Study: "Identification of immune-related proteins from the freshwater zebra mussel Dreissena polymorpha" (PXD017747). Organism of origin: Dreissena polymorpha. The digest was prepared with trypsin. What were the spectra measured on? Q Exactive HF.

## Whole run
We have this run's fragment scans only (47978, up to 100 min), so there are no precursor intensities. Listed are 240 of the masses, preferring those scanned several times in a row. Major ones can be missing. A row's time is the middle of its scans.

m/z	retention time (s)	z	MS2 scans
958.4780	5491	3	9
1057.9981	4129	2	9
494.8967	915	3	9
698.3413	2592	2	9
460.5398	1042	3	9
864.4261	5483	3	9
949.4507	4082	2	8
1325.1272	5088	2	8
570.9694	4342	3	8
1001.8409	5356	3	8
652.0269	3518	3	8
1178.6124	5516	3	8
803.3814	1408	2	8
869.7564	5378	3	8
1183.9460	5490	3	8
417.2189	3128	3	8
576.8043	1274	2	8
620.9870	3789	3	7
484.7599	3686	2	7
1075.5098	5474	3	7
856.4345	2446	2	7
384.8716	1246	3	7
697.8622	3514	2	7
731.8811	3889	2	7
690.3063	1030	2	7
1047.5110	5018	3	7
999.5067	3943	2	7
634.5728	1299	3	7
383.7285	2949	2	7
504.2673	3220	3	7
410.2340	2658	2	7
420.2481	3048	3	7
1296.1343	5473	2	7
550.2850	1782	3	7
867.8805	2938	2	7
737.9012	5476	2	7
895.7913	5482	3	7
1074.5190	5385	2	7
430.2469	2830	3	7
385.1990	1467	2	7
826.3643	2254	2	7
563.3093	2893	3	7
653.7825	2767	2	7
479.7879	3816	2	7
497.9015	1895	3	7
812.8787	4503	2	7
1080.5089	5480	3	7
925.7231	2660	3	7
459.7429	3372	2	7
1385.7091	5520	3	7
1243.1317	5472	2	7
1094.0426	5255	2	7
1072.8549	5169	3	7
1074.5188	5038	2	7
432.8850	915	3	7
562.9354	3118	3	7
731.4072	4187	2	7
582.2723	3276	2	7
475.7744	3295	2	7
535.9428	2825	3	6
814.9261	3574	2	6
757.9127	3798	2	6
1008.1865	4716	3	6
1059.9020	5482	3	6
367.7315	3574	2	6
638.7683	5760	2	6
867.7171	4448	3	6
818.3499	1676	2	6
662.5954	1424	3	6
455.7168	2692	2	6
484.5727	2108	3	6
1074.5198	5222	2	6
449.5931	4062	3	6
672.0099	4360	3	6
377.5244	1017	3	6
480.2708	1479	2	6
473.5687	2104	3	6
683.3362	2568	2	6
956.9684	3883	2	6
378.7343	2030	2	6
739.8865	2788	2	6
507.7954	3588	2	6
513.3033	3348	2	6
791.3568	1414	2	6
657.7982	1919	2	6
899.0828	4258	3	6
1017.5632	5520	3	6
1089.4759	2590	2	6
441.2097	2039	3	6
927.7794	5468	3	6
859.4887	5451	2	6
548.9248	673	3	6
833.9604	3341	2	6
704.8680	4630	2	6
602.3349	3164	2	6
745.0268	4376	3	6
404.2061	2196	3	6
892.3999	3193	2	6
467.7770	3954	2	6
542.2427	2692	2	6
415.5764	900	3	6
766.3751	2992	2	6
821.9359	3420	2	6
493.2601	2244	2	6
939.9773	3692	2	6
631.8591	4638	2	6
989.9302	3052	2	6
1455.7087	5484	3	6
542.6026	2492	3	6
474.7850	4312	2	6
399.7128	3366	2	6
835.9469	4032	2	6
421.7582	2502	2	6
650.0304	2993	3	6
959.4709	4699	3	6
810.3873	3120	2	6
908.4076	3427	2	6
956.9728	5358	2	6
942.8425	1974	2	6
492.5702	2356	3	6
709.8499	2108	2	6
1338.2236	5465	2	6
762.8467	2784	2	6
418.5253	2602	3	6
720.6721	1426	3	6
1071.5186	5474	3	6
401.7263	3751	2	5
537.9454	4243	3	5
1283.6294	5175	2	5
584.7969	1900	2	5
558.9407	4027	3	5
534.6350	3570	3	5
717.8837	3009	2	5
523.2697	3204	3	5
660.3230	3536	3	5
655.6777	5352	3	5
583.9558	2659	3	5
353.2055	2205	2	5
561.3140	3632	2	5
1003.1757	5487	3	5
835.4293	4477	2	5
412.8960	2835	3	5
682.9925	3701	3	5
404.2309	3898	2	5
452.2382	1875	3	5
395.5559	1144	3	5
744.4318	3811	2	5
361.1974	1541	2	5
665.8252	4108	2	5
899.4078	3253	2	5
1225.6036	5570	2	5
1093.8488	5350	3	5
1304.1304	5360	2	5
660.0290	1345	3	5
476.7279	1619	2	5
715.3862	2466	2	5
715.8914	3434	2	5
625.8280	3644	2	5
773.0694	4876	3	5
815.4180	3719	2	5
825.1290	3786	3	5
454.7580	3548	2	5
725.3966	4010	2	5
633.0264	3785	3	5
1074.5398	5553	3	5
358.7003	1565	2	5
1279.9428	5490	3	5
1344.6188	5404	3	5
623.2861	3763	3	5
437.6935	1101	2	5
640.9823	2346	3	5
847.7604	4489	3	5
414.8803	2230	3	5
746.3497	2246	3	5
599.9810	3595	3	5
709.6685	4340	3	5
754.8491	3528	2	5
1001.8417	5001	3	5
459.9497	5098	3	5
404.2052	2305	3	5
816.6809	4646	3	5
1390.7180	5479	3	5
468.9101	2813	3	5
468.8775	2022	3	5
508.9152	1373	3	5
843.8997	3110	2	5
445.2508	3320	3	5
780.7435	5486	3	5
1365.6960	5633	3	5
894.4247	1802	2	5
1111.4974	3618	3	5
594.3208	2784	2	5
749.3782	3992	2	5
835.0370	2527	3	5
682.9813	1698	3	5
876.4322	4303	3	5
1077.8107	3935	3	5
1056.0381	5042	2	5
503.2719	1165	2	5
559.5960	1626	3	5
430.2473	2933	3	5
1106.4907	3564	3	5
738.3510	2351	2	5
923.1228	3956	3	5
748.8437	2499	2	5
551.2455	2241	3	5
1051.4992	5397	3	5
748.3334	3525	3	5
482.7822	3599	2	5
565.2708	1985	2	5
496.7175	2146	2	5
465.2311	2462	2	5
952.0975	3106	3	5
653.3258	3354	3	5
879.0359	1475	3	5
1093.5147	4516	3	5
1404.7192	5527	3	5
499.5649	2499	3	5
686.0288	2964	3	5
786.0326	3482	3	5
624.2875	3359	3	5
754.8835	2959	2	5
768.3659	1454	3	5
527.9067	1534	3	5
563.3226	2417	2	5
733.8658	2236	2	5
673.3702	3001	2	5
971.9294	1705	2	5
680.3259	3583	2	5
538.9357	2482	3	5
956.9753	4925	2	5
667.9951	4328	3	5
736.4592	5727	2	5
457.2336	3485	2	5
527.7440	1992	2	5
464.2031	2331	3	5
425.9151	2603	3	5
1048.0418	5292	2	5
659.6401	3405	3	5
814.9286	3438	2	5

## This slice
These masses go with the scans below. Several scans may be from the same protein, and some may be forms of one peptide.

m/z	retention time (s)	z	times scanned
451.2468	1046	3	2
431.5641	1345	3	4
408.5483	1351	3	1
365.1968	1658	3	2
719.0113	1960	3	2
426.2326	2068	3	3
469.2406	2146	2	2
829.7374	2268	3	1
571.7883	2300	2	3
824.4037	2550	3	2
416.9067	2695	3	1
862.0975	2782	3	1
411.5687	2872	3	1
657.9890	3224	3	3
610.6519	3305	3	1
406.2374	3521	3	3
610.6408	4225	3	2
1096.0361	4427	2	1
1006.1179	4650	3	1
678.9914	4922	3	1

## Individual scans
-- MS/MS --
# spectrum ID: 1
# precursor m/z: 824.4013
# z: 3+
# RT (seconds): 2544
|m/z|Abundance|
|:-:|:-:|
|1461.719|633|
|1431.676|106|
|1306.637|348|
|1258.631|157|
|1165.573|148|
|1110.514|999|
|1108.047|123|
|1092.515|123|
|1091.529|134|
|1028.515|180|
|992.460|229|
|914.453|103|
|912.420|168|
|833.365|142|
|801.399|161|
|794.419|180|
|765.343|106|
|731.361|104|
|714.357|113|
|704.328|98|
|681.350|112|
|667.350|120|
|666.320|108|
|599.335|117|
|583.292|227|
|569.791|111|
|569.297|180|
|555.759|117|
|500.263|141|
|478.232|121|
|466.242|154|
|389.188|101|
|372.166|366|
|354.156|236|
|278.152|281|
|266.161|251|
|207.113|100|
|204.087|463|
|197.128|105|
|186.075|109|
Top hit: AYHKVDSINHPVPTFGTEAEMK [fairly confident]
Source protein: Arginine kinase (DPMN_045310, A0A9D4I1A3)
Interpreted peaks: {"y_10": 1110.51, "b_3": 372.17, "y_12": 1306.64, "y_2": 278.15, "int. HK": 266.16, "b_3-H2O": 354.16, "b_10^2": 583.29, "b_9": 1028.52, "y_8": 912.42, "b_7": 801.40, "b_10": 1165.57, "b_4": 500.26, "y_10-H2O": 1092.52, "y_4": 478.23, "y_10^2": 555.76, "b_5": 599.34, "b_6": 714.36, "b_12^2": 681.35, "y_7": 765.34, "int. PV": 197.13, "y_3-H2O": 389.19, "a_2": 207.11}

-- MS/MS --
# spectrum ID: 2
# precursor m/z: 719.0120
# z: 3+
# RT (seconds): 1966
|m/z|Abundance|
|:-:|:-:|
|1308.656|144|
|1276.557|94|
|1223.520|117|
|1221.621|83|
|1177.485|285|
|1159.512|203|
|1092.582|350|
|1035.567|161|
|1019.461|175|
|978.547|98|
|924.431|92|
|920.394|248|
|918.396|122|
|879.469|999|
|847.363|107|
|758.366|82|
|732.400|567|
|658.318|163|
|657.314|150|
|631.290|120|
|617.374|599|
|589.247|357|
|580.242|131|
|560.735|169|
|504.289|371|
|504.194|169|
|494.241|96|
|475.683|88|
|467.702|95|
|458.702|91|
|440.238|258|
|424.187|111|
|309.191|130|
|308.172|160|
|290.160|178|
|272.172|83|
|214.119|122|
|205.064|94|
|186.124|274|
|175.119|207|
Top hit: GIHGEHSESEGGVFDLSNKR [confident]
Source protein: Arginine kinase (DPMN_045310, A0A9D4I1A3)
Interpreted peaks: {"y_7": 879.47, "y_5": 617.37, "y_6": 732.40, "y_4": 504.29, "b_12^2": 589.25, "y_10": 1092.58, "b_12": 1177.49, "y_7^2": 440.24, "y_1": 175.12, "b_3-H2O": 290.16, "b_11^2": 560.74, "y_9": 1035.57, "b_3": 308.17, "y_12": 1308.66, "b_12-H2O^2": 580.24, "y_5^2": 309.19, "b_18-NH3^2": 918.40, "int. GGV": 214.12, "b_6": 631.29, "b_8^2": 424.19, "b_8": 847.36, "y_8": 978.55, "b_5": 494.24, "b_9^2": 467.70, "b_13": 1276.56, "y_17^2": 924.43, "b_9-H2O^2": 458.70, "y_11": 1221.62}

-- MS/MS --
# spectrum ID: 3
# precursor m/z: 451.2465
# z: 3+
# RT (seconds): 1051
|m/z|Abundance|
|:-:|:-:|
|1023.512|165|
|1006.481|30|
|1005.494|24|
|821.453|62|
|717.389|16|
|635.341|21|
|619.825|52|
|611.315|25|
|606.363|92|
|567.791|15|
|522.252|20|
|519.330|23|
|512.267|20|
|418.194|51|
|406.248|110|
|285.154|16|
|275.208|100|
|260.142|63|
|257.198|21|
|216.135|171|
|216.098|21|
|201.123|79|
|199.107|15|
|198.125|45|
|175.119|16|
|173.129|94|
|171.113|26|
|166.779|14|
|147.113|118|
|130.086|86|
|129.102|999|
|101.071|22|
Top hit: ISKSDSQSLMKK [confident]
Source protein: Arginine kinase (DPMN_045310, A0A9D4I1A3)
Interpreted peaks: {"y_1-H2O": 129.10, "int. SK": 216.14, "y_9": 1023.51, "y_1": 147.11, "y_3": 406.25, "y_2": 275.21, "a_2": 173.13, "y_5": 606.36, "y_1-NH3": 130.09, "b_2": 201.12, "int. MK": 260.14, "y_7": 821.45, "y_11^2": 619.83, "int. SKSD": 418.19, "int. SK-H2O": 198.13, "y_9-NH3": 1006.48, "y_11-NH3^2": 611.32, "y_9-H2O": 1005.49, "y_4": 519.33, "imm. Q": 101.07, "int. SQ": 216.10, "y_2-H2O": 257.20, "y_9^2": 512.27, "y_6-NH3": 717.39, "y_10-NH3^2": 567.79}

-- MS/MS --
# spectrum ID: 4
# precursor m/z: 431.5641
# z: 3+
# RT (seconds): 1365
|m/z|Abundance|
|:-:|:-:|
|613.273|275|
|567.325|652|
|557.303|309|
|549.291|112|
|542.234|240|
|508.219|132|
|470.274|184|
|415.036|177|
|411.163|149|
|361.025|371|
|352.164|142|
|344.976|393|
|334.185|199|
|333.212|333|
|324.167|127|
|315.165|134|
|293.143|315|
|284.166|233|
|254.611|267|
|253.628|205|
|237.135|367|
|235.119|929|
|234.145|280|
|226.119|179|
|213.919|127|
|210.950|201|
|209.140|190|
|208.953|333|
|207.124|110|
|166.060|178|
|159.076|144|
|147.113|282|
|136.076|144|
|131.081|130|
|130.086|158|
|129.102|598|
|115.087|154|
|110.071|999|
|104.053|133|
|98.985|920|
Top hit: ASVHM(ox)AIPHVSK [confident]
Source protein: Arginine kinase (DPMN_045310, A0A9D4I1A3)
Interpreted peaks: {"imm. H": 110.07, "y_5": 567.33, "y_1-H2O": 129.10, "y_3": 333.21, "y_1": 147.11, "y_2": 234.15, "b_6": 613.27, "b_5": 542.23, "y_5^2": 284.17, "int. PHV": 334.19, "y_4": 470.27, "y_1-NH3": 130.09, "b_2": 159.08, "imm. M": 104.05, "a_2": 131.08, "int. SVH": 324.17}

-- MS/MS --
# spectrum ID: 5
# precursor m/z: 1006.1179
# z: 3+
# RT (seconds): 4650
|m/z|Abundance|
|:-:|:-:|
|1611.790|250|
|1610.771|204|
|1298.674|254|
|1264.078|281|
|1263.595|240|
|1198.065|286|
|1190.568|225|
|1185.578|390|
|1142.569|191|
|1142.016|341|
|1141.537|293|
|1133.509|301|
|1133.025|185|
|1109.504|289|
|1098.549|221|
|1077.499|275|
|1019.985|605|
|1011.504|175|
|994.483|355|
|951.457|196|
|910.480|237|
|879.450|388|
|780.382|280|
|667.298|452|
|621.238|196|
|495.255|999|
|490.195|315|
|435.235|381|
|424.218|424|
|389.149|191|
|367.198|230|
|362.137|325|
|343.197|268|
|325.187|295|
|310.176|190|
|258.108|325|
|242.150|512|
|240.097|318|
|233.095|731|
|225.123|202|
Top hit: TMEQMIQ(deam)DHFLFRNDDDVLGDAGGYK [tentative]; TMEQMIQDHFLFRNDDDVLGDAGGYK isolated at M+1 [tentative]
Either deamidation, or the instrument picked a heavier isotope.
Source protein: Arginine kinase (DPMN_045310, A0A9D4I1A3)
Interpreted peaks, assuming the first: {"y_5": 495.26, "b_2": 233.10, "y_18^2": 1019.99, "y_7": 667.30, "y_4": 424.22, "y_9": 879.45, "y_10": 994.48, "y_20^2": 1142.02, "int. EQ": 258.11, "b_3": 362.14, "int. EQ-H2O": 240.10, "b_4": 490.20, "y_20-NH3^2": 1133.51, "y_11": 1109.50, "y_22^2": 1264.08, "y_8": 780.38, "y_19^2": 1077.50, "y_3": 367.20, "y_17^2": 951.46, "b_5": 621.24, "int. MEQ": 389.15, "y_2": 310.18, "y_20-H2O^2": 1133.03}

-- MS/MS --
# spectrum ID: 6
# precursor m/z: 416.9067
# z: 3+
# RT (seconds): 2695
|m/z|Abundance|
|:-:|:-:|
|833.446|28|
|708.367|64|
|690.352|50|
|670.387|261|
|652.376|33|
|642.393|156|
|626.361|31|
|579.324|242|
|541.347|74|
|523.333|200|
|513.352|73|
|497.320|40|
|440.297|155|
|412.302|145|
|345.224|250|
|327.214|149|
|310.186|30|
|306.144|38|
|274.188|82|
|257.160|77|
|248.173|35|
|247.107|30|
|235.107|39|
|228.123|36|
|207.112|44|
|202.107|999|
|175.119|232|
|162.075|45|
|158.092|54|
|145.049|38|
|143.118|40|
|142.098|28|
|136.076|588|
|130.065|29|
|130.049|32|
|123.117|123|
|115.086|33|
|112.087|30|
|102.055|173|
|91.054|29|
Top hit: RLGLTEYAAVR [confident]
Source protein: Arginine kinase (DPMN_045310, A0A9D4I1A3)
Interpreted peaks: {"imm. Y": 136.08, "b_6": 670.39, "y_3": 345.22, "y_5": 579.32, "y_1": 175.12, "b_5-H2O": 523.33, "imm. E": 102.06, "a_6": 642.39, "b_4": 440.30, "b_3": 327.21, "a_4": 412.30, "y_2": 274.19, "y_2-NH3": 257.16, "b_5": 541.35, "a_5": 513.35, "y_6": 708.37, "y_1-NH3": 158.09, "y_6-H2O": 690.35, "int. YA-CO": 207.11, "int. YA": 235.11, "int. YAA": 306.14, "b_6-H2O": 652.38, "imm. R-NH3": 112.09, "b_3-NH3": 310.19, "b_7": 833.45}

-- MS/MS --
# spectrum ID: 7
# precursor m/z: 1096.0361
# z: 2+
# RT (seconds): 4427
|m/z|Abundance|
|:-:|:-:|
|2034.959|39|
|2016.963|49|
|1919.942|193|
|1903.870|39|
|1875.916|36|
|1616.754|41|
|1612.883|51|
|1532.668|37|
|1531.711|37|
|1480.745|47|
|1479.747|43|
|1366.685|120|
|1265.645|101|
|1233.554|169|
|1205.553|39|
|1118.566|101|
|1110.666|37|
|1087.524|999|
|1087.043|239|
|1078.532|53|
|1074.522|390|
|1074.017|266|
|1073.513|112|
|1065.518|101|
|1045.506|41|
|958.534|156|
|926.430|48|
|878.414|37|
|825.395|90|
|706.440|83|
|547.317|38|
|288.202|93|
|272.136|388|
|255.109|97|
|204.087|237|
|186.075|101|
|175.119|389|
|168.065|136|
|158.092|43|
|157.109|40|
Top hit: RDGYGYLTFC(cam)PSNLGTTLR [confident]
Source protein: Arginine kinase (DPMN_045310, A0A9D4I1A3)
Interpreted peaks: {"precursor-NH3^2": 1087.52, "y_1": 175.12, "b_2": 272.14, "precursor-H2O^2": 1087.04, "y_17": 1919.94, "b_10": 1233.55, "y_9": 958.53, "y_12": 1366.69, "b_9": 1073.51, "y_10": 1118.57, "y_11": 1265.65, "b_2-NH3": 255.11, "y_2": 288.20, "b_7": 825.40, "b_18": 2016.96, "b_8": 926.43, "y_13 13C": 1480.75, "y_1-NH3": 158.09, "y_13": 1479.75, "a_9": 1045.51, "y_1-H2O": 157.11, "y_18": 2034.96, "b_17": 1903.87, "y_5": 547.32}

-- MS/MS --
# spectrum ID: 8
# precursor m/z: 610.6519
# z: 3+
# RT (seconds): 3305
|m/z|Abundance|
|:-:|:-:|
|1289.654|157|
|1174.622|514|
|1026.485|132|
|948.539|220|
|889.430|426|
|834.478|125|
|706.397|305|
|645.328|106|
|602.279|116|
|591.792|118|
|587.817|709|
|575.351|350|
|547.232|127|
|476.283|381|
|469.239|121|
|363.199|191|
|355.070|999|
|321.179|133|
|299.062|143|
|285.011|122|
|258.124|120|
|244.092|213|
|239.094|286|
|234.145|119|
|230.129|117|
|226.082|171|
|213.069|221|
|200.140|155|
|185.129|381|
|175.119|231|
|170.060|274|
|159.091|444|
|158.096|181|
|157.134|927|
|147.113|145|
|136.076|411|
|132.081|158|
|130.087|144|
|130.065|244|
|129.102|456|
Top hit: ALENIDPENKMVLSTR [confident]
Source protein: Arginine kinase (DPMN_045310, A0A9D4I1A3)
Interpreted peaks: {"a_2": 157.13, "y_10^2": 587.82, "y_10": 1174.62, "b_2": 185.13, "y_4": 476.28, "y_5": 575.35, "y_6": 706.40, "y_1": 175.12, "y_8": 948.54, "int. EN": 244.09, "y_3": 363.20, "int. EN-H2O": 226.08, "y_11": 1289.65, "y_7": 834.48, "int. PENK": 469.24, "y_4-NH3^2": 230.13, "y_11^2": 645.33}

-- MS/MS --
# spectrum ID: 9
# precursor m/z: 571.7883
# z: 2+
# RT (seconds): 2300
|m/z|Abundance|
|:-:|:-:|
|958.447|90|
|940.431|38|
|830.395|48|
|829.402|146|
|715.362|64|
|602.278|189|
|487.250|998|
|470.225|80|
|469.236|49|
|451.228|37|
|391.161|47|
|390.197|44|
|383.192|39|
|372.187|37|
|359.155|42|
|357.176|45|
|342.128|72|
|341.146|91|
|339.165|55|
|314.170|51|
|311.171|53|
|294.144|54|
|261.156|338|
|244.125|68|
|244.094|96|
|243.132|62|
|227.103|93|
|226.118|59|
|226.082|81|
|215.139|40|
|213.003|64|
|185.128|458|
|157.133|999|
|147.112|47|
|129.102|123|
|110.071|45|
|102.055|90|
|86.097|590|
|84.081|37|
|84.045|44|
Compared with scan 8, this peptide measures about 687.37 Da lighter. Recurring here: that scan's b_2. Shifted by that mass: scan 8's y_10 to 487.25 (y_4 here), y_11 to 602.28 (y_5 here).
Top hit: ALENIDPENK [confident]
Source protein: Arginine kinase (DPMN_045310, A0A9D4I1A3)
Interpreted peaks: {"a_2": 157.13, "y_4": 487.25, "imm. L/I": 86.10, "b_2": 185.13, "y_2": 261.16, "y_5": 602.28, "y_7": 829.40, "y_1-H2O": 129.10, "int. EN": 244.09, "int. PE": 227.10, "int. PEN": 341.15, "y_8": 958.45, "imm. E": 102.06, "int. EN-H2O": 226.08, "y_4-NH3": 470.23, "int. DPE": 342.13, "y_6": 715.36, "int. LE": 243.13, "int. LEN-H2O": 339.17, "b_3": 314.17, "y_4-H2O": 469.24, "y_1": 147.11, "int. LEN": 357.18, "imm. E-H2O": 84.05, "y_3": 390.20, "int. LE-CO": 215.14, "y_8-H2O": 940.43, "imm. K-NH3": 84.08, "y_3-H2O": 372.19}

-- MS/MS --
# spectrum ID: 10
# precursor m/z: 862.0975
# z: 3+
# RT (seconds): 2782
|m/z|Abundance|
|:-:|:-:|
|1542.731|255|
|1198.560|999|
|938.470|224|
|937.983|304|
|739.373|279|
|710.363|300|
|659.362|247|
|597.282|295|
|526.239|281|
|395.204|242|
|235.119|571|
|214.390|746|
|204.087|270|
Top hit: ASVHMAIPHVSKQPNFKEFC(cam)EK [tentative]
Source protein: Arginine kinase (DPMN_045310, A0A9D4I1A3), if the peptide is right
Interpreted peaks: {"y_9": 1198.56, "int. PH": 235.12, "y_15^2": 937.98, "b_7": 710.36, "b_6": 597.28, "b_5": 526.24, "b_4": 395.20}

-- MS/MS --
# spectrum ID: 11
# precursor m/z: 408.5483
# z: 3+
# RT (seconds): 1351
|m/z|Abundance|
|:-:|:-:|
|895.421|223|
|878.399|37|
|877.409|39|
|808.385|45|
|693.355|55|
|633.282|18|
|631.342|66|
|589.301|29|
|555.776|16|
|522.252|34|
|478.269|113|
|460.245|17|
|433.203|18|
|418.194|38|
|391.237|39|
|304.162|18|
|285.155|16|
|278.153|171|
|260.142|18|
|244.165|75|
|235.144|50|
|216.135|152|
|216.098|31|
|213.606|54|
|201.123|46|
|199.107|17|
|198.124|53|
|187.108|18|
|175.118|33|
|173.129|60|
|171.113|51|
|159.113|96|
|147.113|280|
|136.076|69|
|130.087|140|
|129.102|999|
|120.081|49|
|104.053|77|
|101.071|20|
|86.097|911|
Compared with scan 3, the neutral mass is about 128.09 Da lighter. Recurring here: that scan's b_2 and y_1. Shifted by that mass: scan 3's y_3 to 278.15 (y_2 here), y_4 to 391.24 (y_3 here), y_5 to 478.27 (y_4 here), y_7 to 693.36 (y_6 here), y_9 to 895.42 (y_8 here).
Top hit: ISKSDSQSLMK [confident]
Source protein: Arginine kinase (DPMN_045310, A0A9D4I1A3)
Interpreted peaks: {"y_1-H2O": 129.10, "imm. L/I": 86.10, "y_1": 147.11, "y_8": 895.42, "y_2": 278.15, "int. SK": 216.14, "y_1-NH3": 130.09, "y_4": 478.27, "imm. M": 104.05, "a_2": 173.13, "y_6": 693.36, "int. SK-H2O": 198.12, "b_2": 201.12, "y_7": 808.39, "y_8-H2O": 877.41, "y_3": 391.24, "int. SKSD": 418.19, "y_8-NH3": 878.40, "int. SQ": 216.10, "y_5-NH3": 589.30, "imm. Q": 101.07, "y_2-H2O": 260.14, "y_10^2": 555.78}

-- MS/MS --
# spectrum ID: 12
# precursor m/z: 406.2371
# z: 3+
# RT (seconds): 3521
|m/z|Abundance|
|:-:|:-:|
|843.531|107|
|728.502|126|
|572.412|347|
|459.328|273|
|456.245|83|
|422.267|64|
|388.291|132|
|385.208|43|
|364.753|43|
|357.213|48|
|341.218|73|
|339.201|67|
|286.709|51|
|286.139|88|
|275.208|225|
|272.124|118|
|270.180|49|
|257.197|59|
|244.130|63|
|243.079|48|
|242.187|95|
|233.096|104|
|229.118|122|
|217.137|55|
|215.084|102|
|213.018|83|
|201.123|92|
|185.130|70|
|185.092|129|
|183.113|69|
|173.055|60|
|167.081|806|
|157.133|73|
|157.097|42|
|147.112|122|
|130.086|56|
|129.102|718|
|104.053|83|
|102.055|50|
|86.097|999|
Top hit: EMLDGVLAIKK [confident]
Source protein: Arginine kinase (DPMN_045310, A0A9D4I1A3)
Interpreted peaks: {"imm. L/I": 86.10, "y_1-H2O": 129.10, "y_5": 572.41, "y_4": 459.33, "y_2": 275.21, "y_3": 388.29, "y_7": 728.50, "int. LD": 229.12, "y_1": 147.11, "int. DGV": 272.12, "y_8": 843.53, "a_2": 233.10, "int. IK": 242.19, "int. LD-CO": 201.12, "int. LDG": 286.14, "imm. M": 104.05, "int. GVLA": 341.22, "int. LA-CO": 157.13, "int. LA": 185.13, "y_8^2": 422.27, "int. DG": 173.06, "y_2-H2O": 257.20, "y_1-NH3": 130.09, "y_5^2": 286.71, "a_1": 102.06, "int. GVL": 270.18, "b_2-H2O": 243.08, "y_7^2": 364.75, "int. LDGV": 385.21, "int. GV": 157.10}

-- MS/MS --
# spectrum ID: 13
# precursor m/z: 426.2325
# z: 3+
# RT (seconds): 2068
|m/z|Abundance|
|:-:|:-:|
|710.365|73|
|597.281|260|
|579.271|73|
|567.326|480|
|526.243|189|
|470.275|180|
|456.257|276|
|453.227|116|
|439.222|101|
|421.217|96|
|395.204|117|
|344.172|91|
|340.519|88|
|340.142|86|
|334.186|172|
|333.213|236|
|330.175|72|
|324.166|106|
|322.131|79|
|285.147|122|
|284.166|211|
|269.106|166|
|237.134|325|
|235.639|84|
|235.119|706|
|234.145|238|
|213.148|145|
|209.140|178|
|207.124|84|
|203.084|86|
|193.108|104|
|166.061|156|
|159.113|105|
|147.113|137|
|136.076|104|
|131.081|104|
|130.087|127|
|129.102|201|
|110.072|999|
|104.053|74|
Compared with scan 4, the neutral mass is about 15.99 Da lighter. Recurring here: scan 4's y_1, y_2, y_3, y_4, y_5 and y_5^2. Moved by the same mass: scan 4's b_5 to 526.24, b_6 to 597.28.
Top hit: ASVHMAIPHVSK [confident]
Source protein: Arginine kinase (DPMN_045310, A0A9D4I1A3)
Interpreted peaks: {"imm. H": 110.07, "int. PH": 235.12, "y_5": 567.33, "int. VH": 237.13, "b_6": 597.28, "y_2": 234.15, "y_3": 333.21, "y_5^2": 284.17, "y_1-H2O": 129.10, "b_5": 526.24, "y_4": 470.28, "int. VH-CO": 209.14, "int. PHV": 334.19, "int. HM": 269.11, "y_1": 147.11, "y_1-NH3": 130.09, "b_4": 395.20, "int. HMAI": 453.23, "int. SVH": 324.17, "a_2": 131.08, "int. PHVS": 421.22, "y_9^3": 340.52, "int. HMA": 340.14, "int. MA": 203.08, "y_4^2": 235.64, "int. PH-CO": 207.12, "imm. M": 104.05, "b_6-H2O": 579.27, "b_7": 710.37}

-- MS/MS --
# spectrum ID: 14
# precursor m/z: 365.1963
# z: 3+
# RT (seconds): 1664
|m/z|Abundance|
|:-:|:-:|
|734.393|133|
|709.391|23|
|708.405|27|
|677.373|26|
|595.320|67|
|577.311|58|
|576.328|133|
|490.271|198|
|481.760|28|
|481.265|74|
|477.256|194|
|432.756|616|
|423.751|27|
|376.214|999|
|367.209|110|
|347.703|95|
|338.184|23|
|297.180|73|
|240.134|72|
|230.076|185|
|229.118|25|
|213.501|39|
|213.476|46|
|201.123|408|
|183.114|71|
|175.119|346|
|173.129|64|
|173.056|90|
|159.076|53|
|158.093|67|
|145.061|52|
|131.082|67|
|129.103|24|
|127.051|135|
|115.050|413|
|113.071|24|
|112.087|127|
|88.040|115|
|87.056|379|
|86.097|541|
Top hit: GGDLGTVYRR [confident]
Source protein: Arginine kinase (DPMN_045310, A0A9D4I1A3)
Interpreted peaks: {"y_6^2": 376.21, "y_7^2": 432.76, "imm. L/I": 86.10, "b_2": 115.05, "int. TV": 201.12, "a_2": 87.06, "y_1": 175.12, "y_8^2": 490.27, "y_3-NH3": 477.26, "b_3": 230.08, "y_4-NH3": 576.33, "y_6-NH3": 734.39, "imm. R-NH3": 112.09, "imm. D": 88.04, "y_6-H2O^2": 367.21, "y_5^2": 347.70, "int. GD": 173.06, "y_8-H2O^2": 481.27, "y_4^2": 297.18, "int. TV-H2O": 183.11, "y_1-NH3": 158.09, "int. GT-CO": 131.08, "int. TV-CO": 173.13, "int. GT": 159.08, "int. GD-CO": 145.06, "y_8-NH3^2": 481.76, "y_7-H2O^2": 423.75, "y_5-NH3": 677.37, "int. DL": 229.12}

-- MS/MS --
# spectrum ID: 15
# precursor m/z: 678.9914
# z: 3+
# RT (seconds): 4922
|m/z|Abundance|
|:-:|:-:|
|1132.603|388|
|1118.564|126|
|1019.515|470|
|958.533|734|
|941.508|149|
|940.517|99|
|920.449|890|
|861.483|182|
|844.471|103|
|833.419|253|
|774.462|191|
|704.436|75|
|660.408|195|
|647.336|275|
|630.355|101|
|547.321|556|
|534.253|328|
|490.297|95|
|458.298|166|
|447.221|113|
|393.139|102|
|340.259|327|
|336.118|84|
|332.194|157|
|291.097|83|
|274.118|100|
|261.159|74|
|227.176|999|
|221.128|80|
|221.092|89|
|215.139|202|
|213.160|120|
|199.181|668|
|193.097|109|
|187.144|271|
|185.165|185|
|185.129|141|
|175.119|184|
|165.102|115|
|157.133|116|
Relative to scan 7, this peptide measures about 156.11 Da lighter. Recurring here: scan 7's y_1, y_5, y_9 and y_10.
Top hit: DGYGYLTFC(cam)PSNLGTTLR [confident]
Source protein: Arginine kinase (DPMN_045310, A0A9D4I1A3)
Interpreted peaks: {"y_9": 958.53, "y_5": 547.32, "y_6": 660.41, "y_7": 774.46, "y_1": 175.12, "y_8": 861.48, "y_9-NH3": 941.51, "y_10": 1118.56, "b_4": 393.14, "y_9-H2O": 940.52, "y_4": 490.30, "b_3": 336.12}
Likely co-fragmented peptide: LLLVSWISDNAK, 2+, precursor 679.89. Ions: b_2 227.18, y_3 332.19, b_3 340.26, y_4 447.22, y_5 534.25, y_6 647.34, y_7 833.42, y_8 920.45, y_9 1019.52, y_10 1132.60

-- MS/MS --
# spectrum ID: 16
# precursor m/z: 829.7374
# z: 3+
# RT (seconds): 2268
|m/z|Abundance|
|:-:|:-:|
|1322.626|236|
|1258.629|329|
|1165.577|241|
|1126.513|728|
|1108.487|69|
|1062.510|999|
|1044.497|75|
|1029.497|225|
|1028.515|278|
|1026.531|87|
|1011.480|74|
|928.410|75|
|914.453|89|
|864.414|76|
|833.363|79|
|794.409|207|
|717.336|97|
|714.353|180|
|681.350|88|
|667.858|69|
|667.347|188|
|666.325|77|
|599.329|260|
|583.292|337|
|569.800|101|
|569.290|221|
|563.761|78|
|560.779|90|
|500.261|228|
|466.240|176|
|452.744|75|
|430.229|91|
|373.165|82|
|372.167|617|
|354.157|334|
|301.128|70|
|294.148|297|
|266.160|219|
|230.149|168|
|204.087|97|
Against scan 1, this peptide measures about 16.01 Da heavier. Recurring here: scan 1's b_3, b_4, b_5, b_6, b_9, b_10, b_10^2 and b_12^2. Shifted by that mass, divided by the ion's charge: scan 1's y_8 to 928.41, y_10 to 1126.51, y_10^2 to 563.76, y_12 to 1322.63.
Top hit: AYHKVDSINHPVPTFGTEAEM(ox)K [fairly confident]
Source protein: Arginine kinase (DPMN_045310, A0A9D4I1A3)
Interpreted peaks: {"y_10-CH4SO": 1062.51, "y_10": 1126.51, "b_3": 372.17, "b_10^2": 583.29, "b_3-H2O": 354.16, "y_12-CH4SO": 1258.63, "y_2": 294.15, "b_9": 1028.52, "b_5": 599.33, "b_10": 1165.58, "y_12": 1322.63, "b_4": 500.26, "int. HK": 266.16, "b_6": 714.35, "y_2-CH4SO": 230.15, "y_4-CH4SO": 430.23, "b_12^2": 681.35, "y_10^2": 563.76, "y_8-CH4SO": 864.41, "y_8": 928.41, "b_9-NH3": 1011.48, "int. YH": 301.13, "y_10-H2O": 1108.49}

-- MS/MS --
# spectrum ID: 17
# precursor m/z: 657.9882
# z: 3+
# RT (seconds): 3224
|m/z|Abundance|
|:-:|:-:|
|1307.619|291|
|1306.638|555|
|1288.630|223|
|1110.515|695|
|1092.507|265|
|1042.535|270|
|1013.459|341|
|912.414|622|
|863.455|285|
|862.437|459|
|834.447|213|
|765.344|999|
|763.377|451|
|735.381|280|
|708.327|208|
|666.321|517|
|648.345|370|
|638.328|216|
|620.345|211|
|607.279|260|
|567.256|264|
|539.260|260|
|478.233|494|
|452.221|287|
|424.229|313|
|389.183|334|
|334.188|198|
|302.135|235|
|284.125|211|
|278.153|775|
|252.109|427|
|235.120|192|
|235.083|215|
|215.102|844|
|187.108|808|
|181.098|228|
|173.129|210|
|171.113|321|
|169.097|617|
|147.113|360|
Against scan 1, the neutral mass is about 499.24 Da lighter. The peaks in common include scan 1's y_2, y_4, y_7, y_8, y_10 and y_12. Shifted by that mass: scan 1's b_10 to 666.32 (b_6 here).
Top hit: VDSINHPVPTFGTEAEMK [confident]
Source protein: Arginine kinase (DPMN_045310, A0A9D4I1A3)
Interpreted peaks: {"y_7": 765.34, "b_2": 215.10, "a_2": 187.11, "y_2": 278.15, "y_10": 1110.52, "y_8": 912.41, "y_12": 1306.64, "b_6": 666.32, "y_4": 478.23, "b_8": 862.44, "b_7": 763.38, "int. NH": 252.11, "y_1": 147.11, "y_9": 1013.46, "y_3-H2O": 389.18, "a_7": 735.38, "b_10-H2O": 1042.54, "y_10-H2O": 1092.51, "y_5": 607.28, "b_3": 302.14, "y_12-H2O": 1288.63, "a_6": 638.33, "a_8": 834.45, "b_3-H2O": 284.13, "y_6": 708.33, "int. HPV": 334.19, "int. HP": 235.12}

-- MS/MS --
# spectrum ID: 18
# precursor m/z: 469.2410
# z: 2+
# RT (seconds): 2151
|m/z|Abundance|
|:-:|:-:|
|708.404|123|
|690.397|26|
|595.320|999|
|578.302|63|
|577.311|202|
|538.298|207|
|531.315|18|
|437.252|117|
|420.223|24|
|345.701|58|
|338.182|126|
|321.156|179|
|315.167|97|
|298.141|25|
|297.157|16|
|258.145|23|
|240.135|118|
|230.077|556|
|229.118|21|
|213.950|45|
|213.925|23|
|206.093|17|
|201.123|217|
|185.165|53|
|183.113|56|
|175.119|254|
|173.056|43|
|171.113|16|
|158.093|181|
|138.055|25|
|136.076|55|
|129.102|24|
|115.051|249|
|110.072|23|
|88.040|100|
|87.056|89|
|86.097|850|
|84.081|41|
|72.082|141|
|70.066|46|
Against scan 14, the neutral mass is about 156.10 Da lighter. Shared peaks include scan 14's b_2, b_3 and y_1.
Top hit: GGDLGTVYR [confident]
Source protein: Arginine kinase (DPMN_045310, A0A9D4I1A3)
Interpreted peaks: {"y_5": 595.32, "imm. L/I": 86.10, "b_3": 230.08, "y_1": 175.12, "b_2": 115.05, "int. TV": 201.12, "y_4": 538.30, "y_5-H2O": 577.31, "y_1-NH3": 158.09, "y_2-NH3": 321.16, "imm. V": 72.08, "y_2": 338.18, "y_6": 708.40, "int. GTV-H2O": 240.14, "y_3": 437.25, "imm. D": 88.04, "a_2": 87.06, "y_6-H2O^2": 345.70, "int. TV-H2O": 183.11, "imm. Y": 136.08, "int. GD": 173.06, "y_6-H2O": 690.40, "y_3-NH3": 420.22, "int. GTV": 258.15, "int. DL": 229.12, "int. LG": 171.11}

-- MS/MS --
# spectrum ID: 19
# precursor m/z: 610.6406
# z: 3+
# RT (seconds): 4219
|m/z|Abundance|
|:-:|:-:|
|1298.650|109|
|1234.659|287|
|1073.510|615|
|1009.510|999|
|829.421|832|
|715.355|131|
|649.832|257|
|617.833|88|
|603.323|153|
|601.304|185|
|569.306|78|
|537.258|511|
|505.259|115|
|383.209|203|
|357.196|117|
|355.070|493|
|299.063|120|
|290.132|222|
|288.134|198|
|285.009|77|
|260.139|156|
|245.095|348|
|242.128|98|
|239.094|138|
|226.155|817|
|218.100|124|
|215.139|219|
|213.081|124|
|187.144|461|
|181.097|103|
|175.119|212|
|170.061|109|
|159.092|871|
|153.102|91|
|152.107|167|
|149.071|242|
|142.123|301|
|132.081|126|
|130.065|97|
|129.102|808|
Top hit: LTWMPKPM(ox)PELWER [confident]
Source protein: Arginine kinase (DPMN_045310, A0A9D4I1A3)
Interpreted peaks: {"y_8-CH4SO": 1009.51, "imm. W": 159.09, "y_6": 829.42, "int. PK": 226.16, "y_8": 1073.51, "y_8^2": 537.26, "a_2": 187.14, "int. PM(ox)": 245.10, "y_10-CH4SO": 1234.66, "y_10^2": 649.83, "b_2": 215.14, "y_1": 175.12, "b_3-H2O": 383.21, "int. TW": 288.13, "y_9^2": 601.30, "int. TW-CO": 260.14, "y_4": 603.32, "y_11^2": 715.36, "int. MPK": 357.20, "y_8-CH4SO^2": 505.26, "y_10": 1298.65, "y_10-CH4SO^2": 617.83, "y_9-CH4SO^2": 569.31}

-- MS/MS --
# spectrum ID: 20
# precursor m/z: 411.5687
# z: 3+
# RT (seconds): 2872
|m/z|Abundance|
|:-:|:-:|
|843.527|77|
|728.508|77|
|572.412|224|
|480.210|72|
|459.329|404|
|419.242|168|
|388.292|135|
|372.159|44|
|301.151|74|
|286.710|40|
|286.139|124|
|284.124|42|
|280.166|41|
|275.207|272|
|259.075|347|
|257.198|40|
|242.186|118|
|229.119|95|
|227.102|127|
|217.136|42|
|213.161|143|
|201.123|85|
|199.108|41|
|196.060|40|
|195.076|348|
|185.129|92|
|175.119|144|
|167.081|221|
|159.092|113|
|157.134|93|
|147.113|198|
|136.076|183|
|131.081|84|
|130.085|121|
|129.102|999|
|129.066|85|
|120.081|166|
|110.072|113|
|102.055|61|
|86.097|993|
Relative to scan 12, the neutral mass is about 15.99 Da heavier. Recurring here: scan 12's y_1, y_2, y_3, y_4, y_5, y_5^2, y_7 and y_8.
Top hit: EM(ox)LDGVLAIKK [confident]
Source protein: Arginine kinase (DPMN_045310, A0A9D4I1A3)
Interpreted peaks: {"y_1-H2O": 129.10, "imm. L/I": 86.10, "y_4": 459.33, "b_2-H2O": 259.08, "y_2": 275.21, "y_5": 572.41, "y_1": 147.11, "int. VL": 213.16, "y_3": 388.29, "int. LDG": 286.14, "y_1-NH3": 130.09, "int. IK": 242.19, "int. LD": 229.12, "int. LA-CO": 157.13, "int. LA": 185.13, "int. LD-CO": 201.12, "y_7": 728.51, "y_8": 843.53, "a_1": 102.06, "b_3-H2O": 372.16, "y_2-H2O": 257.20, "y_5^2": 286.71}

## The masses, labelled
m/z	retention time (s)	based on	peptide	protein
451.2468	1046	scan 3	ISKSDSQSLMKK	Arginine kinase (A0A9D4I1A3)
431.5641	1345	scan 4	ASVHM(ox)AIPHVSK	Arginine kinase (A0A9D4I1A3)
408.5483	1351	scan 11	ISKSDSQSLMK	Arginine kinase (A0A9D4I1A3)
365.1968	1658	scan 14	GGDLGTVYRR	Arginine kinase (A0A9D4I1A3)
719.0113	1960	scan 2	GIHGEHSESEGGVFDLSNKR	Arginine kinase (A0A9D4I1A3)
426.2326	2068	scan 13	ASVHMAIPHVSK	Arginine kinase (A0A9D4I1A3)
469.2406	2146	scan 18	GGDLGTVYR	Arginine kinase (A0A9D4I1A3)
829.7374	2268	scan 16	AYHKVDSINHPVPTFGTEAEM(ox)K	Arginine kinase (A0A9D4I1A3)
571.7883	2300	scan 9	ALENIDPENK	Arginine kinase (A0A9D4I1A3)
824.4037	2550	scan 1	AYHKVDSINHPVPTFGTEAEMK	Arginine kinase (A0A9D4I1A3)
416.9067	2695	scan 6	RLGLTEYAAVR	Arginine kinase (A0A9D4I1A3)
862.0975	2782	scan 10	ASVHMAIPHVSKQPNFKEFC(cam)EK (uncertain)	Arginine kinase (A0A9D4I1A3), if the peptide is right
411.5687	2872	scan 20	EM(ox)LDGVLAIKK	Arginine kinase (A0A9D4I1A3)
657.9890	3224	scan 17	VDSINHPVPTFGTEAEMK	Arginine kinase (A0A9D4I1A3)
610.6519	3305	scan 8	ALENIDPENKMVLSTR	Arginine kinase (A0A9D4I1A3)
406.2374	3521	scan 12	EMLDGVLAIKK	Arginine kinase (A0A9D4I1A3)
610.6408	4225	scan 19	LTWMPKPM(ox)PELWER	Arginine kinase (A0A9D4I1A3)
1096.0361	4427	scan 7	RDGYGYLTFC(cam)PSNLGTTLR	Arginine kinase (A0A9D4I1A3)
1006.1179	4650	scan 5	TMEQMIQ(deam)DHFLFRNDDDVLGDAGGYK (uncertain)	Arginine kinase (A0A9D4I1A3)
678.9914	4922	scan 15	DGYGYLTFC(cam)PSNLGTTLR	Arginine kinase (A0A9D4I1A3)

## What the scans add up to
- Scans 1, 2, 3, 4, 5, 6, 7, 8, 9, 11, 12, 13, 14, 15, 16, 17, 18, 19 and 20: 16 peptides of Arginine kinase (DPMN_045310, A0A9D4I1A3). These scans cover residues 409-434, 493-530, 583-608, 642-651, 668-698 and 715-756 of its 765 residues. Scan 10 may belong here too.